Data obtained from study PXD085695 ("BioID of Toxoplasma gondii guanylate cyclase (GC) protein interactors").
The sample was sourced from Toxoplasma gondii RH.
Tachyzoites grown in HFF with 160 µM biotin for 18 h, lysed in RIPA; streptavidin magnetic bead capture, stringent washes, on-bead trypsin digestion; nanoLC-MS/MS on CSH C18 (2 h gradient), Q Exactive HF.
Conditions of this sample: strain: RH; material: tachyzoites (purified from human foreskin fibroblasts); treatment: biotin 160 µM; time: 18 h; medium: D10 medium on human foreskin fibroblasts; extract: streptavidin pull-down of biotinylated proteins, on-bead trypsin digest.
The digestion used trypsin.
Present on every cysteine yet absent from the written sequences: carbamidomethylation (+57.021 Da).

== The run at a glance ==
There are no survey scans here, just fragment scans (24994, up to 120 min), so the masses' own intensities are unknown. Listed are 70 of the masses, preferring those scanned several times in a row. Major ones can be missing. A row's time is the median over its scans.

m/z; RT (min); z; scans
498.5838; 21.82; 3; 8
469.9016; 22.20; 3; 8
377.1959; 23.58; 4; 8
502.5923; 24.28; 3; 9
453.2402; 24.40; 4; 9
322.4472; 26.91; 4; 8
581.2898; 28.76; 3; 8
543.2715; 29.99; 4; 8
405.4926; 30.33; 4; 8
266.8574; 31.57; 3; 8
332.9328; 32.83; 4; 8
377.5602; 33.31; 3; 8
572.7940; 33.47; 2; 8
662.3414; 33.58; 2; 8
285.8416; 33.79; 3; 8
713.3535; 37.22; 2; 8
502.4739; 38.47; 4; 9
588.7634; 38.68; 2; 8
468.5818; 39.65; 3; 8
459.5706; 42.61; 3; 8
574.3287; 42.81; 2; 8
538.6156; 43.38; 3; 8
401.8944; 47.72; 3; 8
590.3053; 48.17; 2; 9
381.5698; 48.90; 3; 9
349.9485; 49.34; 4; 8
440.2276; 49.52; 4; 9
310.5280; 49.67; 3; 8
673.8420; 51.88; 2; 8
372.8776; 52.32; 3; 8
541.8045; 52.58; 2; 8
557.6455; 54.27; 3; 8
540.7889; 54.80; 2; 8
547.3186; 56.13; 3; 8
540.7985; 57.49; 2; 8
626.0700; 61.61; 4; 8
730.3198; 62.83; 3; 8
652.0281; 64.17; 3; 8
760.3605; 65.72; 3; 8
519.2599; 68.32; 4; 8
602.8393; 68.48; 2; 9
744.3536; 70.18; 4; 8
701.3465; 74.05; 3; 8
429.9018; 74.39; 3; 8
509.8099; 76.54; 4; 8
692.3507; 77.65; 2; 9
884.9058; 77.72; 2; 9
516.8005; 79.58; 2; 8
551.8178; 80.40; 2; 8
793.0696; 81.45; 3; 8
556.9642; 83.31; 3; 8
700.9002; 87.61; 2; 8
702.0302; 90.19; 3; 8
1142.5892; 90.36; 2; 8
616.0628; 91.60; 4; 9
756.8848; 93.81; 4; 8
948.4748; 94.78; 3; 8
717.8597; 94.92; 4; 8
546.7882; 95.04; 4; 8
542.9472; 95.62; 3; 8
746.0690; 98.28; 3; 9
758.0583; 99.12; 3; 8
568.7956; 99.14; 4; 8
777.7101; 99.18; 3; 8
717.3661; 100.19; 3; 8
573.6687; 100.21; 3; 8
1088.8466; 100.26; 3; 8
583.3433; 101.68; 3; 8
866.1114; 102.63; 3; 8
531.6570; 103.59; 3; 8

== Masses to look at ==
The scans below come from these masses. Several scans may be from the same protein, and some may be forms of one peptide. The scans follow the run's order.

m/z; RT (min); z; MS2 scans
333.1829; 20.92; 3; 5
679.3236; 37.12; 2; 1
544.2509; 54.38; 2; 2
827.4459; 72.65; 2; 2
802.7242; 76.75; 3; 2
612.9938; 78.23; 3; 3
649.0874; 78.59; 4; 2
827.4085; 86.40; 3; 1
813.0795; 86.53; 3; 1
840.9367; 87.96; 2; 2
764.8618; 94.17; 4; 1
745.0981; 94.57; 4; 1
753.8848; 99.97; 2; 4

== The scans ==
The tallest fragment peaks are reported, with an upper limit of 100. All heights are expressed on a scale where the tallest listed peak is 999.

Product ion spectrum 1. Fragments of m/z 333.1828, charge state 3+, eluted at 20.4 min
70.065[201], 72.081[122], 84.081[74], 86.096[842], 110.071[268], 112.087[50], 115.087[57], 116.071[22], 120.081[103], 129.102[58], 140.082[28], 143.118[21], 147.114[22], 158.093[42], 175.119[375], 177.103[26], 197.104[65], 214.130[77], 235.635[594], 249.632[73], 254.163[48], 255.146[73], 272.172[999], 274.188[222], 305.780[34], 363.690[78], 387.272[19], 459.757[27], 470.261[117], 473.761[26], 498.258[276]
ID: GRFHLDPR [99%]
Interpreted peaks: 175.12 = y1+; 272.17 = y2+; 214.13 = b2+; 498.26 = b4+; 249.63 = b4++; 363.69 = b6++; 158.09 = y1-NH3+; 254.16 = y2-H2O+; 255.15 = y2-NH3+; 197.10 = b2-NH3+; 470.26 = a4+; 70.07 = imm(P); 86.10 = imm(L/I); 110.07 = imm(H); 112.09 = imm(R-NH3); 120.08 = imm(F)

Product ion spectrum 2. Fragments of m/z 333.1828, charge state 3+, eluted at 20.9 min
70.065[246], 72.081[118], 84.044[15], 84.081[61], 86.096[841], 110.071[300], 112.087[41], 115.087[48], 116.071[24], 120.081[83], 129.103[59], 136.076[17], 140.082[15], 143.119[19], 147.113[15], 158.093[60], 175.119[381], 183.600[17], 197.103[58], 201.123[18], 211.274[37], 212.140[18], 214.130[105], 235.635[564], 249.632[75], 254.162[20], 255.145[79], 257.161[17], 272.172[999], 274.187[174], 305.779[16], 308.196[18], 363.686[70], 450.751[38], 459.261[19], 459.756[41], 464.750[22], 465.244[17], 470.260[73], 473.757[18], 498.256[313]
The same precursor as scan 1. Recurring here: that scan's b2+, b4+, b4++, b6++, y1+ and y2+.
ID: GRFHLDPR [98%]
Interpreted peaks: 175.12 = y1+; 272.17 = y2+; 214.13 = b2+; 498.26 = b4+; 249.63 = b4++; 363.69 = b6++; 158.09 = y1-NH3+; 254.16 = y2-H2O+; 255.15 = y2-NH3+; 197.10 = b2-NH3+; 470.26 = a4+; 70.07 = imm(P); 86.10 = imm(L/I); 110.07 = imm(H); 112.09 = imm(R-NH3); 120.08 = imm(F)

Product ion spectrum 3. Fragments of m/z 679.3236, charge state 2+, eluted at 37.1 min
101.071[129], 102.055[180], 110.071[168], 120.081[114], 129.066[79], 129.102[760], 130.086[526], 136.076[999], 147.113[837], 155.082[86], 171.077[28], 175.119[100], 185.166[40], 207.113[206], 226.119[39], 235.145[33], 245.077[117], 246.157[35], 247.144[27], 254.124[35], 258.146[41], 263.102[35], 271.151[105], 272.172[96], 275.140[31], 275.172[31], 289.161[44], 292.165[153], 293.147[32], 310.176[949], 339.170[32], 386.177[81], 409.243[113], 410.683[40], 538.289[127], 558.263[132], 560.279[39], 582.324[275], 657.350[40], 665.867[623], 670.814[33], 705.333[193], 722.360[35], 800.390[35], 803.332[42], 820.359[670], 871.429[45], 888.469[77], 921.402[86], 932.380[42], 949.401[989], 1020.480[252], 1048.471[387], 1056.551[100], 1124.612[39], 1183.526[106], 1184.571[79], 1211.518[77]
ID: NRDTAFDEVYK [99%]
Interpreted peaks: 147.11 = y1+; 310.18 = y2+; 409.24 = y3+; 538.29 = y4+; 800.39 = y6+; 871.43 = y7+; 271.15 = b2+; 386.18 = b3+; 558.26 = b5+; 705.33 = b6+; 820.36 = b7+; 410.68 = b7++; 949.40 = b8+; 1048.47 = b9+; 129.10 = y1-H2O+; 130.09 = y1-NH3+; 292.17 = y2-H2O+; 293.15 = y2-NH3+; 254.12 = b2-NH3+; 803.33 = b7-NH3+; 932.38 = b8-NH3+; 921.40 = a8+; 1020.48 = a9+; 670.81 = parent-NH3++; 245.08 = internal DE; 263.10 = internal FD; 102.06 = imm(E); 120.08 = imm(F); 136.08 = imm(Y)

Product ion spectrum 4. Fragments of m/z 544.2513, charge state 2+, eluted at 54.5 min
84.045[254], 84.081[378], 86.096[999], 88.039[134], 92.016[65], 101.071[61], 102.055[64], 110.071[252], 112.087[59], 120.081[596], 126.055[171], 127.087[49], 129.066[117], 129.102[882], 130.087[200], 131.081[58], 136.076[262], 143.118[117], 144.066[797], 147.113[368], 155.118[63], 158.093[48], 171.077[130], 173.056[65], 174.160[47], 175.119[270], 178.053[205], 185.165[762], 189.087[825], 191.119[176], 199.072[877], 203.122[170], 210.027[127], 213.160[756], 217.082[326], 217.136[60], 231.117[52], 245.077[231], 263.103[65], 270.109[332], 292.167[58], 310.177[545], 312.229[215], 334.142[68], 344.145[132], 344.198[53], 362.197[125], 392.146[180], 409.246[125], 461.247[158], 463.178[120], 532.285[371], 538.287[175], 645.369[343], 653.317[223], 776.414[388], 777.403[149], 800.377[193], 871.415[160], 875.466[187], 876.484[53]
Against scan 3, this peptide measures about 270.14 Da lighter. Shared peaks include scan 3's y1+, y2+, y3+, y4+, y6+ and y7+.
ID: DTAFDEVYK [99%]
Interpreted peaks: 147.11 = y1+; 310.18 = y2+; 409.25 = y3+; 538.29 = y4+; 653.32 = y5+; 800.38 = y6+; 871.42 = y7+; 217.08 = b2+; 129.10 = y1-H2O+; 130.09 = y1-NH3+; 292.17 = y2-H2O+; 199.07 = b2-H2O+; 270.11 = b3-H2O+; 88.04 = a1+; 189.09 = a2+; 334.14 = internal AFD; 344.15 = internal DEV; 392.15 = internal FDE; 84.05 = imm(E-H2O); 84.08 = imm(K-NH3); 102.06 = imm(E); 120.08 = imm(F); 136.08 = imm(Y)
Probably co-isolated: VLVMLAAQSR [z=2] - 175.12 = y1+; 213.16 = b2+; 312.23 = b3+; 461.25 = y4+; 532.29 = y5+; 645.37 = y6+; 776.41 = y7+

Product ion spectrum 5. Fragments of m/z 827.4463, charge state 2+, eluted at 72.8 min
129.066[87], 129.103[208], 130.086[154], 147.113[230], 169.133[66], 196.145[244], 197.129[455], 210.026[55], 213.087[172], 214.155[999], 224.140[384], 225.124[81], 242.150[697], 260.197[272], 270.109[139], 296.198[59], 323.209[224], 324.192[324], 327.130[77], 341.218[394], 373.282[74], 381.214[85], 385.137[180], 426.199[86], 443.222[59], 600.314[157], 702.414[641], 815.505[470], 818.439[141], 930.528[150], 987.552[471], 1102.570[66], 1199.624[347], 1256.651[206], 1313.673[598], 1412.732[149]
ID: QLVGGPDGDLGSNALLK [99%]
Interpreted peaks: 147.11 = y1+; 260.20 = y2+; 373.28 = y3+; 702.41 = y7+; 815.51 = y8+; 930.53 = y9+; 987.55 = y10+; 1102.57 = y11+; 1199.62 = y12+; 600.31 = y12++; 1256.65 = y13+; 1313.67 = y14+; 1412.73 = y15+; 242.15 = b2+; 341.22 = b3+; 129.10 = y1-H2O+; 130.09 = y1-NH3+; 224.14 = b2-H2O+; 225.12 = b2-NH3+; 323.21 = b3-H2O+; 324.19 = b3-NH3+; 381.21 = b4-NH3+; 214.16 = a2+; 818.44 = parent-H2O++; 213.09 = internal PD; 270.11 = internal GPD; 327.13 = internal GGPD; 385.14 = internal PDGD

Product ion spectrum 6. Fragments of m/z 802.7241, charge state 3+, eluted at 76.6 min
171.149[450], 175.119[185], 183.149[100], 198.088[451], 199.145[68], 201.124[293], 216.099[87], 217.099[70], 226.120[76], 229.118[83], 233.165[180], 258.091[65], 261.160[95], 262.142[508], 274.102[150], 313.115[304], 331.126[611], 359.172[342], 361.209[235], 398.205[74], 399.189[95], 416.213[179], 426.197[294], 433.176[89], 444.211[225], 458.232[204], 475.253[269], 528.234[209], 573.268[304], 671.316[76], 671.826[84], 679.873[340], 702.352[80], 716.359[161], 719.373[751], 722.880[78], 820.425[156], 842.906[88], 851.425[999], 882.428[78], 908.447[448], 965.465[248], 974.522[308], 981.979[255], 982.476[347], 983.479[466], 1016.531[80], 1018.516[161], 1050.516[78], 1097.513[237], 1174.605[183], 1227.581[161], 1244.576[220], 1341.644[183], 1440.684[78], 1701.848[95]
ID: GSADLFNPCGGRPASVTPFNVDK [99%]
Interpreted peaks: 262.14 = y2+; 361.21 = y3+; 475.25 = y4+; 719.37 = y6+; 820.43 = y7+; 1174.61 = y11+; 722.88 = y14++; 1701.85 = y16+; 851.43 = y16++; 908.45 = y17++; 981.98 = y18++; 216.10 = b3+; 331.13 = b4+; 444.21 = b5+; 702.35 = y6-NH3+; 842.91 = y16-NH3++; 198.09 = b3-H2O+; 313.12 = b4-H2O+; 426.20 = b5-H2O+; 573.27 = b6-H2O+; 416.21 = a5+; 201.12 = internal VT; 229.12 = internal DL; 233.17 = internal LF-CO; 258.09 = internal PC; 261.16 = internal LF; 274.10 = internal SAD; 359.17 = internal FNP; 528.23 = internal PCGGR; 982.48 = y18++ isotope

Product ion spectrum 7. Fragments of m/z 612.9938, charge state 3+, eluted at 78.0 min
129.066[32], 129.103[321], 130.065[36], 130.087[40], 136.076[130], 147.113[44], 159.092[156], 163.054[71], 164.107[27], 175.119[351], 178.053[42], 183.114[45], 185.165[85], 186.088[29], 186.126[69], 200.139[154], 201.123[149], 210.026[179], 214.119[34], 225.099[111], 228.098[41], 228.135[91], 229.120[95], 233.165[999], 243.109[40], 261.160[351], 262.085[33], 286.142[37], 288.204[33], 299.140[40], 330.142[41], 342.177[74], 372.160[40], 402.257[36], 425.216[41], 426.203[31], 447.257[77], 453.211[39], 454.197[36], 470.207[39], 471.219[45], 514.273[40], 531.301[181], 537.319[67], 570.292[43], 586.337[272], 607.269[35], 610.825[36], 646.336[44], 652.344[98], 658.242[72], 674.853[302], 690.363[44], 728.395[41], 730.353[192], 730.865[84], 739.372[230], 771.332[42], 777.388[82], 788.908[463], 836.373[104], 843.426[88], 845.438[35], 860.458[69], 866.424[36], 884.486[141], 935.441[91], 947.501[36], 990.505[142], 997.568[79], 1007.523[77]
ID: FIVEGANVFITDEARR [99%]
Interpreted peaks: 175.12 = y1+; 402.26 = y3+; 531.30 = y4+; 646.34 = y5+; 860.46 = y7+; 1007.52 = y8+; 610.83 = y10++; 674.85 = y12++; 739.37 = y13++; 788.91 = y14++; 261.16 = b2+; 514.27 = y4-NH3+; 730.35 = y6-NH3+; 843.43 = y7-NH3+; 990.51 = y8-NH3+; 730.87 = y13-NH3++; 233.17 = a2+; 129.07 = internal GA; 186.09 = internal AN; 186.13 = internal NV-CO; 201.12 = internal VE-CO; 214.12 = internal NV; 229.12 = internal VE; 243.11 = internal GAN; 286.14 = internal VEG; 342.18 = internal GANV

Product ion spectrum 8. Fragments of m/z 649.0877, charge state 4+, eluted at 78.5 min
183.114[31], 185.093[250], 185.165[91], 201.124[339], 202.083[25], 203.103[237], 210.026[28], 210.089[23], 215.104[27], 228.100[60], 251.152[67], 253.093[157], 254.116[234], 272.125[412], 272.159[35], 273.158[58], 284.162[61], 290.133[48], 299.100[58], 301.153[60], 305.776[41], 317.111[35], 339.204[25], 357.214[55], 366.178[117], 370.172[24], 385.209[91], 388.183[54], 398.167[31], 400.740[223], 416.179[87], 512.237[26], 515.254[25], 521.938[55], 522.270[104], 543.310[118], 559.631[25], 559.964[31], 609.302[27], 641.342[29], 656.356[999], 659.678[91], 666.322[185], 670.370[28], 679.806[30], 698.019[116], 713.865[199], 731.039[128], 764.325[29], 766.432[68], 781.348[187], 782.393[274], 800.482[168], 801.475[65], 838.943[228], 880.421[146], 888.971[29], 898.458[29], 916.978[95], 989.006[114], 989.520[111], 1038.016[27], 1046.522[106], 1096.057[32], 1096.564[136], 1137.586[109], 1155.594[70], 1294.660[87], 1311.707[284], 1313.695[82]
ID: TTSIVDGSGVLHDPEGLDINELRR [99%]
Interpreted peaks: 800.48 = y6+; 400.74 = y6++; 543.31 = y9++; 1311.71 = y11+; 656.36 = y11++; 713.87 = y12++; 782.39 = y13++; 521.94 = y13+++; 838.94 = y14++; 559.63 = y14+++; 916.98 = y16++; 989.01 = y18++; 659.68 = y18+++; 1046.52 = y19++; 698.02 = y19+++; 1096.06 = y20++; 731.04 = y20+++; 203.10 = b2+; 290.13 = b3+; 670.37 = y5-NH3+; 898.46 = y7-NH3+; 1294.66 = y11-NH3+; 1038.02 = y19-NH3++; 185.09 = b2-H2O+; 272.13 = b3-H2O+; 385.21 = b4-H2O+; 183.11 = internal SI-H2O; 201.12 = internal SI; 202.08 = internal GSG; 215.10 = internal VD; 251.15 = internal LH; 253.09 = internal HD; 301.15 = internal GSGV; 317.11 = internal DGSG; 357.21 = internal SGVL; 366.18 = internal LHD; 512.24 = internal PEGLD; 559.96 = y14+++ isotope

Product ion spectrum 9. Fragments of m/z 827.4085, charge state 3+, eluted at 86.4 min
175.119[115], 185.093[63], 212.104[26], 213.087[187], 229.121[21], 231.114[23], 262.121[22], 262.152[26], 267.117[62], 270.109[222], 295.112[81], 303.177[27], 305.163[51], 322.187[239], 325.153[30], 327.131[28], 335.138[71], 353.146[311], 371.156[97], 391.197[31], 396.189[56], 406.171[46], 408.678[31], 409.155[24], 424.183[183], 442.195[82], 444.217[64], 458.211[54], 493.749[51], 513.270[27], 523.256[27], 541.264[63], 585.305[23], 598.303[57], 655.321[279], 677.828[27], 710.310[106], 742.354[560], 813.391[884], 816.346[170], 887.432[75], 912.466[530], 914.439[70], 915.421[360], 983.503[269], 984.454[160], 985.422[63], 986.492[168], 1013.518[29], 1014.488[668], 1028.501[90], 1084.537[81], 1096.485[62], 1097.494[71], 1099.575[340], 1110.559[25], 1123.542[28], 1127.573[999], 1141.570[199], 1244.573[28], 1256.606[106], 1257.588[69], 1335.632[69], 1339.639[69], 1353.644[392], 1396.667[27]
ID: VSQDDRDVVLPDGTAVASGFEFR [99%]
Interpreted peaks: 175.12 = y1+; 322.19 = y2+; 598.30 = y4+; 655.32 = y5+; 742.35 = y6+; 813.39 = y7+; 912.47 = y8+; 983.50 = y9+; 1084.54 = y10+; 1141.57 = y11+; 1256.61 = y12+; 1353.64 = y13+; 816.35 = b7+; 408.68 = b7++; 915.42 = b8+; 458.21 = b8++; 1014.49 = b9+; 1127.57 = b10+; 1339.64 = b12+; 1396.67 = b13+; 305.16 = y2-NH3+; 1123.54 = y11-H2O+; 1335.63 = y13-H2O+; 1110.56 = b10-NH3+; 986.49 = a9+; 1099.58 = a10+; 185.09 = internal PD-CO; 213.09 = internal PD; 270.11 = internal PDG; 371.16 = internal PDGT; 442.20 = internal PDGTA; 541.26 = internal PDGTAV

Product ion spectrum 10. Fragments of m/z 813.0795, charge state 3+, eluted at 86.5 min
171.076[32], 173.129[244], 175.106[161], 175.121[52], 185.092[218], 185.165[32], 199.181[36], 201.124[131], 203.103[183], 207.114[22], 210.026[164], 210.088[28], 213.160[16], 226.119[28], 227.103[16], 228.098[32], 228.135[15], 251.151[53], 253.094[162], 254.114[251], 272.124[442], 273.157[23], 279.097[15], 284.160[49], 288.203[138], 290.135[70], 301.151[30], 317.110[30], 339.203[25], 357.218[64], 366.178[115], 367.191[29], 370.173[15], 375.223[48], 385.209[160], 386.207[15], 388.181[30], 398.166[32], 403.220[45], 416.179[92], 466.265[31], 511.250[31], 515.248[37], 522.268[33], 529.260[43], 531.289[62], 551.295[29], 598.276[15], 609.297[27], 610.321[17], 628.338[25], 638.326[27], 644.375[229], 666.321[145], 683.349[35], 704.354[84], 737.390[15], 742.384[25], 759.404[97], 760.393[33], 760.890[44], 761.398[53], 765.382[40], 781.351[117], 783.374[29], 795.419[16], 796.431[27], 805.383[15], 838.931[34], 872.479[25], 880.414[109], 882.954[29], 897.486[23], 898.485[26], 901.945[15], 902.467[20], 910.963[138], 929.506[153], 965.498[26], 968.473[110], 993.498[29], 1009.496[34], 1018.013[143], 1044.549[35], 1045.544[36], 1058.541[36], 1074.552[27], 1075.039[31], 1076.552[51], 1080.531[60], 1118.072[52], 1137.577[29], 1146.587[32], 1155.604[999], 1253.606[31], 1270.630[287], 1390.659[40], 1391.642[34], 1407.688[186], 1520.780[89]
Relative to scan 8, this peptide measures about 156.11 Da lighter. Recurring here: that scan's b2+ and b3+. Moved by the same mass, divided by the ion's charge: that scan's y6+ to 644.38 (y5+ here), y11+ to 1155.60 (y10+ here), y13++ to 704.35 (y12++ here), y14++ to 760.89 (y13++ here), y16++ to 838.93 (y15++ here).
ID: TTSIVDGSGVLHDPEGLDINELR [99%]
Interpreted peaks: 175.12 = y1+; 288.20 = y2+; 531.29 = y4+; 644.38 = y5+; 759.40 = y6+; 872.48 = y7+; 929.51 = y8+; 1058.54 = y9+; 1155.60 = y10+; 1270.63 = y11+; 1407.69 = y12+; 704.35 = y12++; 1520.78 = y13+; 760.89 = y13++; 838.93 = y15++; 910.96 = y17++; 968.47 = y18++; 1018.01 = y19++; 1074.55 = y20++; 1118.07 = y21++; 203.10 = b2+; 290.14 = b3+; 403.22 = b4+; 783.37 = b16++; 1253.61 = y11-NH3+; 1390.66 = y12-NH3+; 1009.50 = y19-NH3++; 185.09 = b2-H2O+; 272.12 = b3-H2O+; 385.21 = b4-H2O+; 175.11 = a2+; 375.22 = a4+; 173.13 = internal SI-CO; 185.17 = internal IV-CO; 201.12 = internal SI; 213.16 = internal IV; 227.10 = internal PE; 228.14 = internal IN; 251.15 = internal LH; 253.09 = internal HD; 301.15 = internal GSGV; 317.11 = internal DGSG; 366.18 = internal LHD; 761.40 = y13++ isotope

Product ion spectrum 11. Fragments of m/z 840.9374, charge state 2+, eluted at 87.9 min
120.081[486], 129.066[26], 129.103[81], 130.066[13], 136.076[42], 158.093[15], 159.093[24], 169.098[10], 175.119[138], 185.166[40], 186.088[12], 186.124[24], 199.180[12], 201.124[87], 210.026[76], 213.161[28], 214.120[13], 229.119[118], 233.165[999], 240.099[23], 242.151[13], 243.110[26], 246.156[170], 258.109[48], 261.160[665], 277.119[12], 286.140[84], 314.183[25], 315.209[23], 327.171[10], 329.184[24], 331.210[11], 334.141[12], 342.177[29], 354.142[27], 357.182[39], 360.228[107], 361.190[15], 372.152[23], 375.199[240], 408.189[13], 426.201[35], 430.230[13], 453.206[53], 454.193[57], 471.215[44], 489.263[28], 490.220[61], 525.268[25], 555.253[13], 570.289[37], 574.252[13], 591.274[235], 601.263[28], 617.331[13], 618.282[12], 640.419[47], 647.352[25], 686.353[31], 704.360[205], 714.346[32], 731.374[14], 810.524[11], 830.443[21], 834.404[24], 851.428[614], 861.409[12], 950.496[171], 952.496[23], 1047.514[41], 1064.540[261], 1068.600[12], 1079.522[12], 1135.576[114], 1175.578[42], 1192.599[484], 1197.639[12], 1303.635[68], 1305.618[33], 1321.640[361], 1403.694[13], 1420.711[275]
Relative to scan 7, this peptide measures about 156.10 Da lighter. Recurring here: that scan's b2+ and y1+. Shifted by that mass: scan 7's y3+ to 246.16 (y2+ here), y4+ to 375.20 (y3+ here), y7+ to 704.36 (y6+ here), y8+ to 851.43 (y7+ here).
ID: FIVEGANVFITDEAR [99%]
Interpreted peaks: 175.12 = y1+; 246.16 = y2+; 375.20 = y3+; 591.27 = y5+; 704.36 = y6+; 851.43 = y7+; 950.50 = y8+; 1064.54 = y9+; 1135.58 = y10+; 1192.60 = y11+; 1321.64 = y12+; 1420.71 = y13+; 261.16 = b2+; 360.23 = b3+; 617.33 = b6+; 731.37 = b7+; 830.44 = b8+; 158.09 = y1-NH3+; 574.25 = y5-NH3+; 686.35 = y6-H2O+; 834.40 = y7-NH3+; 1047.51 = y9-NH3+; 1175.58 = y11-NH3+; 1303.64 = y12-H2O+; 1403.69 = y13-NH3+; 714.35 = b7-NH3+; 233.17 = a2+; 129.07 = internal GA; 185.17 = internal IV-CO; 186.09 = internal AN; 186.12 = internal NV-CO; 201.12 = internal VE-CO; 213.16 = internal IV; 214.12 = internal NV; 229.12 = internal VE; 240.10 = internal EGA-H2O; 243.11 = internal GAN; 258.11 = internal EGA; 286.14 = internal VEG; 342.18 = internal GANV; 361.19 = internal NVF; 372.15 = internal EGAN; 120.08 = imm(F)

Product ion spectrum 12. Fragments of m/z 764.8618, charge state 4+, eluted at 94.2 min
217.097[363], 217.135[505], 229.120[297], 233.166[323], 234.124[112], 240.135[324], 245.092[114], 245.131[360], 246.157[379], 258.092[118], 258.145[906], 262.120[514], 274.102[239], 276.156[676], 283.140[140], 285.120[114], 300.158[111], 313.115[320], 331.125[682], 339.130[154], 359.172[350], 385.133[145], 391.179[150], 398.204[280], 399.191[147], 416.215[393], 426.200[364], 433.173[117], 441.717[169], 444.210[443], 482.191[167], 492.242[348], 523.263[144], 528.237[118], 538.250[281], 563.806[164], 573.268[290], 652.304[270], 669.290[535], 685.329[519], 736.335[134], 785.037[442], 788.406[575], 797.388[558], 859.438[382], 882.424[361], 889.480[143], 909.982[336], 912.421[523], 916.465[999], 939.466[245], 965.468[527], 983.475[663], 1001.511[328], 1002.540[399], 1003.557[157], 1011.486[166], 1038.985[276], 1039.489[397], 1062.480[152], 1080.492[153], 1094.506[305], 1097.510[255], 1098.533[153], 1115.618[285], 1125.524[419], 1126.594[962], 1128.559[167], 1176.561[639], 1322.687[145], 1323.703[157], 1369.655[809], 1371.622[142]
Relative to scan 6, this peptide measures about 650.27 Da heavier. Recurring here: that scan's b4+ and b5+. Shifted by that mass, divided by the ion's charge: that scan's y2+ to 912.42 (y7+ here), y3+ to 1011.49 (y8+ here), y4+ to 1125.52 (y9+ here), y6+ to 1369.66 (y11+ here), y16++ to 1176.56 (y21++ here).
ID: GSADLFNPCGGRPASVTPFNVDKMFDEK [90%]
Interpreted peaks: 276.16 = y2+; 391.18 = y3+; 538.25 = y4+; 669.29 = y5+; 797.39 = y6+; 399.19 = y6++; 912.42 = y7+; 1011.49 = y8+; 1125.52 = y9+; 1369.66 = y11+; 685.33 = y11++; 1176.56 = y21++; 331.13 = b4+; 444.21 = b5+; 258.15 = y2-H2O+; 313.12 = b4-H2O+; 426.20 = b5-H2O+; 573.27 = b6-H2O+; 416.22 = a5+; 274.10 = internal SAD; 300.16 = internal ADL; 359.17 = internal FNP; 528.24 = internal PCGGR

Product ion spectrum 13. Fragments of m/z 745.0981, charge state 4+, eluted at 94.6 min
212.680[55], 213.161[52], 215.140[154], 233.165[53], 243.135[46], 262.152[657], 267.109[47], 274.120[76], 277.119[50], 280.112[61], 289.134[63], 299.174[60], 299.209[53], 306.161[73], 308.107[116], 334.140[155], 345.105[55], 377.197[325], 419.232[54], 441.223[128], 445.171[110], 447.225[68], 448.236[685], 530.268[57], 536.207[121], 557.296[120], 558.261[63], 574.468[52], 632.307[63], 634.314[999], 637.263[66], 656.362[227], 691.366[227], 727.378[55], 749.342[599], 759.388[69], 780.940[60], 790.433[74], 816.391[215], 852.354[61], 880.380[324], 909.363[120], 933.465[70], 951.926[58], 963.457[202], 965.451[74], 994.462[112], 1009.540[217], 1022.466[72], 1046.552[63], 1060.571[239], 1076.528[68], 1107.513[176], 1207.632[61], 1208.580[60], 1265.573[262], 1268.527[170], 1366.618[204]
ID: LGKEEVCFLGPDEHTGTGGLMDWAAMR [99%]
Interpreted peaks: 306.16 = y2+; 377.20 = y3+; 448.24 = y4+; 634.31 = y5+; 749.34 = y6+; 880.38 = y7+; 1107.51 = y10+; 1265.57 = y12+; 1366.62 = y13+; 299.21 = b3+; 557.30 = b5+; 656.36 = b6+; 816.39 = b7+; 963.46 = b8+; 1076.53 = b9+; 289.13 = y2-NH3+; 530.27 = b9-NH3++; 267.11 = internal EH; 274.12 = internal AAM; 280.11 = internal CF-CO; 308.11 = internal CF; 637.26 = internal PDEHTG
Probably co-isolated: LVQNGVHIEVQIMGDHFGNVVHLHER [z=4] - 213.16 = b2+; 441.22 = y3+; 691.37 = y5+; 790.43 = y6+; 1060.57 = y9+; 1207.63 = y10+

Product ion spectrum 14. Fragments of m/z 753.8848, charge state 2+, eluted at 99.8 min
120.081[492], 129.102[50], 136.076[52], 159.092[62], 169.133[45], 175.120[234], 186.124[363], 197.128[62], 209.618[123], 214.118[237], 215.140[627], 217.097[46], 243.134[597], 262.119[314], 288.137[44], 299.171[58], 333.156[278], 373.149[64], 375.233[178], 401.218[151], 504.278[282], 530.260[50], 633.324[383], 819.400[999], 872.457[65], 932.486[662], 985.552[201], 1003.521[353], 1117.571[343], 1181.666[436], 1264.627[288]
ID: LEFNALWEESLR [99%]
Interpreted peaks: 175.12 = y1+; 375.23 = y3+; 504.28 = y4+; 633.32 = y5+; 819.40 = y6+; 932.49 = y7+; 1003.52 = y8+; 1117.57 = y9+; 1264.63 = y10+; 243.13 = b2+; 215.14 = a2+; 262.12 = internal FN; 299.17 = internal NAL; 333.16 = internal FNA; 120.08 = imm(F); 159.09 = imm(W)

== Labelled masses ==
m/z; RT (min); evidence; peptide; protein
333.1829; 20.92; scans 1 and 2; GRFHLDPR; Glutamate/leucine/phenylalanine/valine dehydrogenase family protein (A0A125YQU5)
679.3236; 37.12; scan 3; NRDTAFDEVYK; Glutamate/leucine/phenylalanine/valine dehydrogenase family protein (A0A125YQU5)
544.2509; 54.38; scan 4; DTAFDEVYK; Glutamate/leucine/phenylalanine/valine dehydrogenase family protein (A0A125YQU5)
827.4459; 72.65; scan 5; QLVGGPDGDLGSNALLK; Glutamate/leucine/phenylalanine/valine dehydrogenase family protein (A0A125YQU5)
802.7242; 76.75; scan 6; GSADLFNPCGGRPASVTPFNVDK; Glutamate/leucine/phenylalanine/valine dehydrogenase family protein (A0A125YQU5)
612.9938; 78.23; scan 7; FIVEGANVFITDEARR; Glutamate/leucine/phenylalanine/valine dehydrogenase family protein (A0A125YQU5)
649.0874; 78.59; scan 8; TTSIVDGSGVLHDPEGLDINELRR; Glutamate/leucine/phenylalanine/valine dehydrogenase family protein (A0A125YQU5)
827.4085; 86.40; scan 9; VSQDDRDVVLPDGTAVASGFEFR; Glutamate/leucine/phenylalanine/valine dehydrogenase family protein (A0A125YQU5)
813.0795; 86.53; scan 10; TTSIVDGSGVLHDPEGLDINELR; Glutamate/leucine/phenylalanine/valine dehydrogenase family protein (A0A125YQU5)
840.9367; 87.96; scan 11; FIVEGANVFITDEAR; Glutamate/leucine/phenylalanine/valine dehydrogenase family protein (A0A125YQU5)
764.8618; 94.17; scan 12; GSADLFNPCGGRPASVTPFNVDKMFDEK; Glutamate/leucine/phenylalanine/valine dehydrogenase family protein (A0A125YQU5)
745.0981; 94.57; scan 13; LGKEEVCFLGPDEHTGTGGLMDWAAMR; Glutamate/leucine/phenylalanine/valine dehydrogenase family protein (A0A125YQU5)
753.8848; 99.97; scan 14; LEFNALWEESLR; Glutamate/leucine/phenylalanine/valine dehydrogenase family protein (A0A125YQU5)

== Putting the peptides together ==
- Scans 1, 2, 3, 4, 5, 6, 7, 8, 9, 10, 11, 12, 13 and 14: 13 peptides of Glutamate/leucine/phenylalanine/valine dehydrogenase family protein (TGVEG_249390, A0A125YQU5). These scans cover residues 704-714, 775-801, 857-873, 878-901, 929-987, 994-1009 and 1080-1091 of its 1206 residues.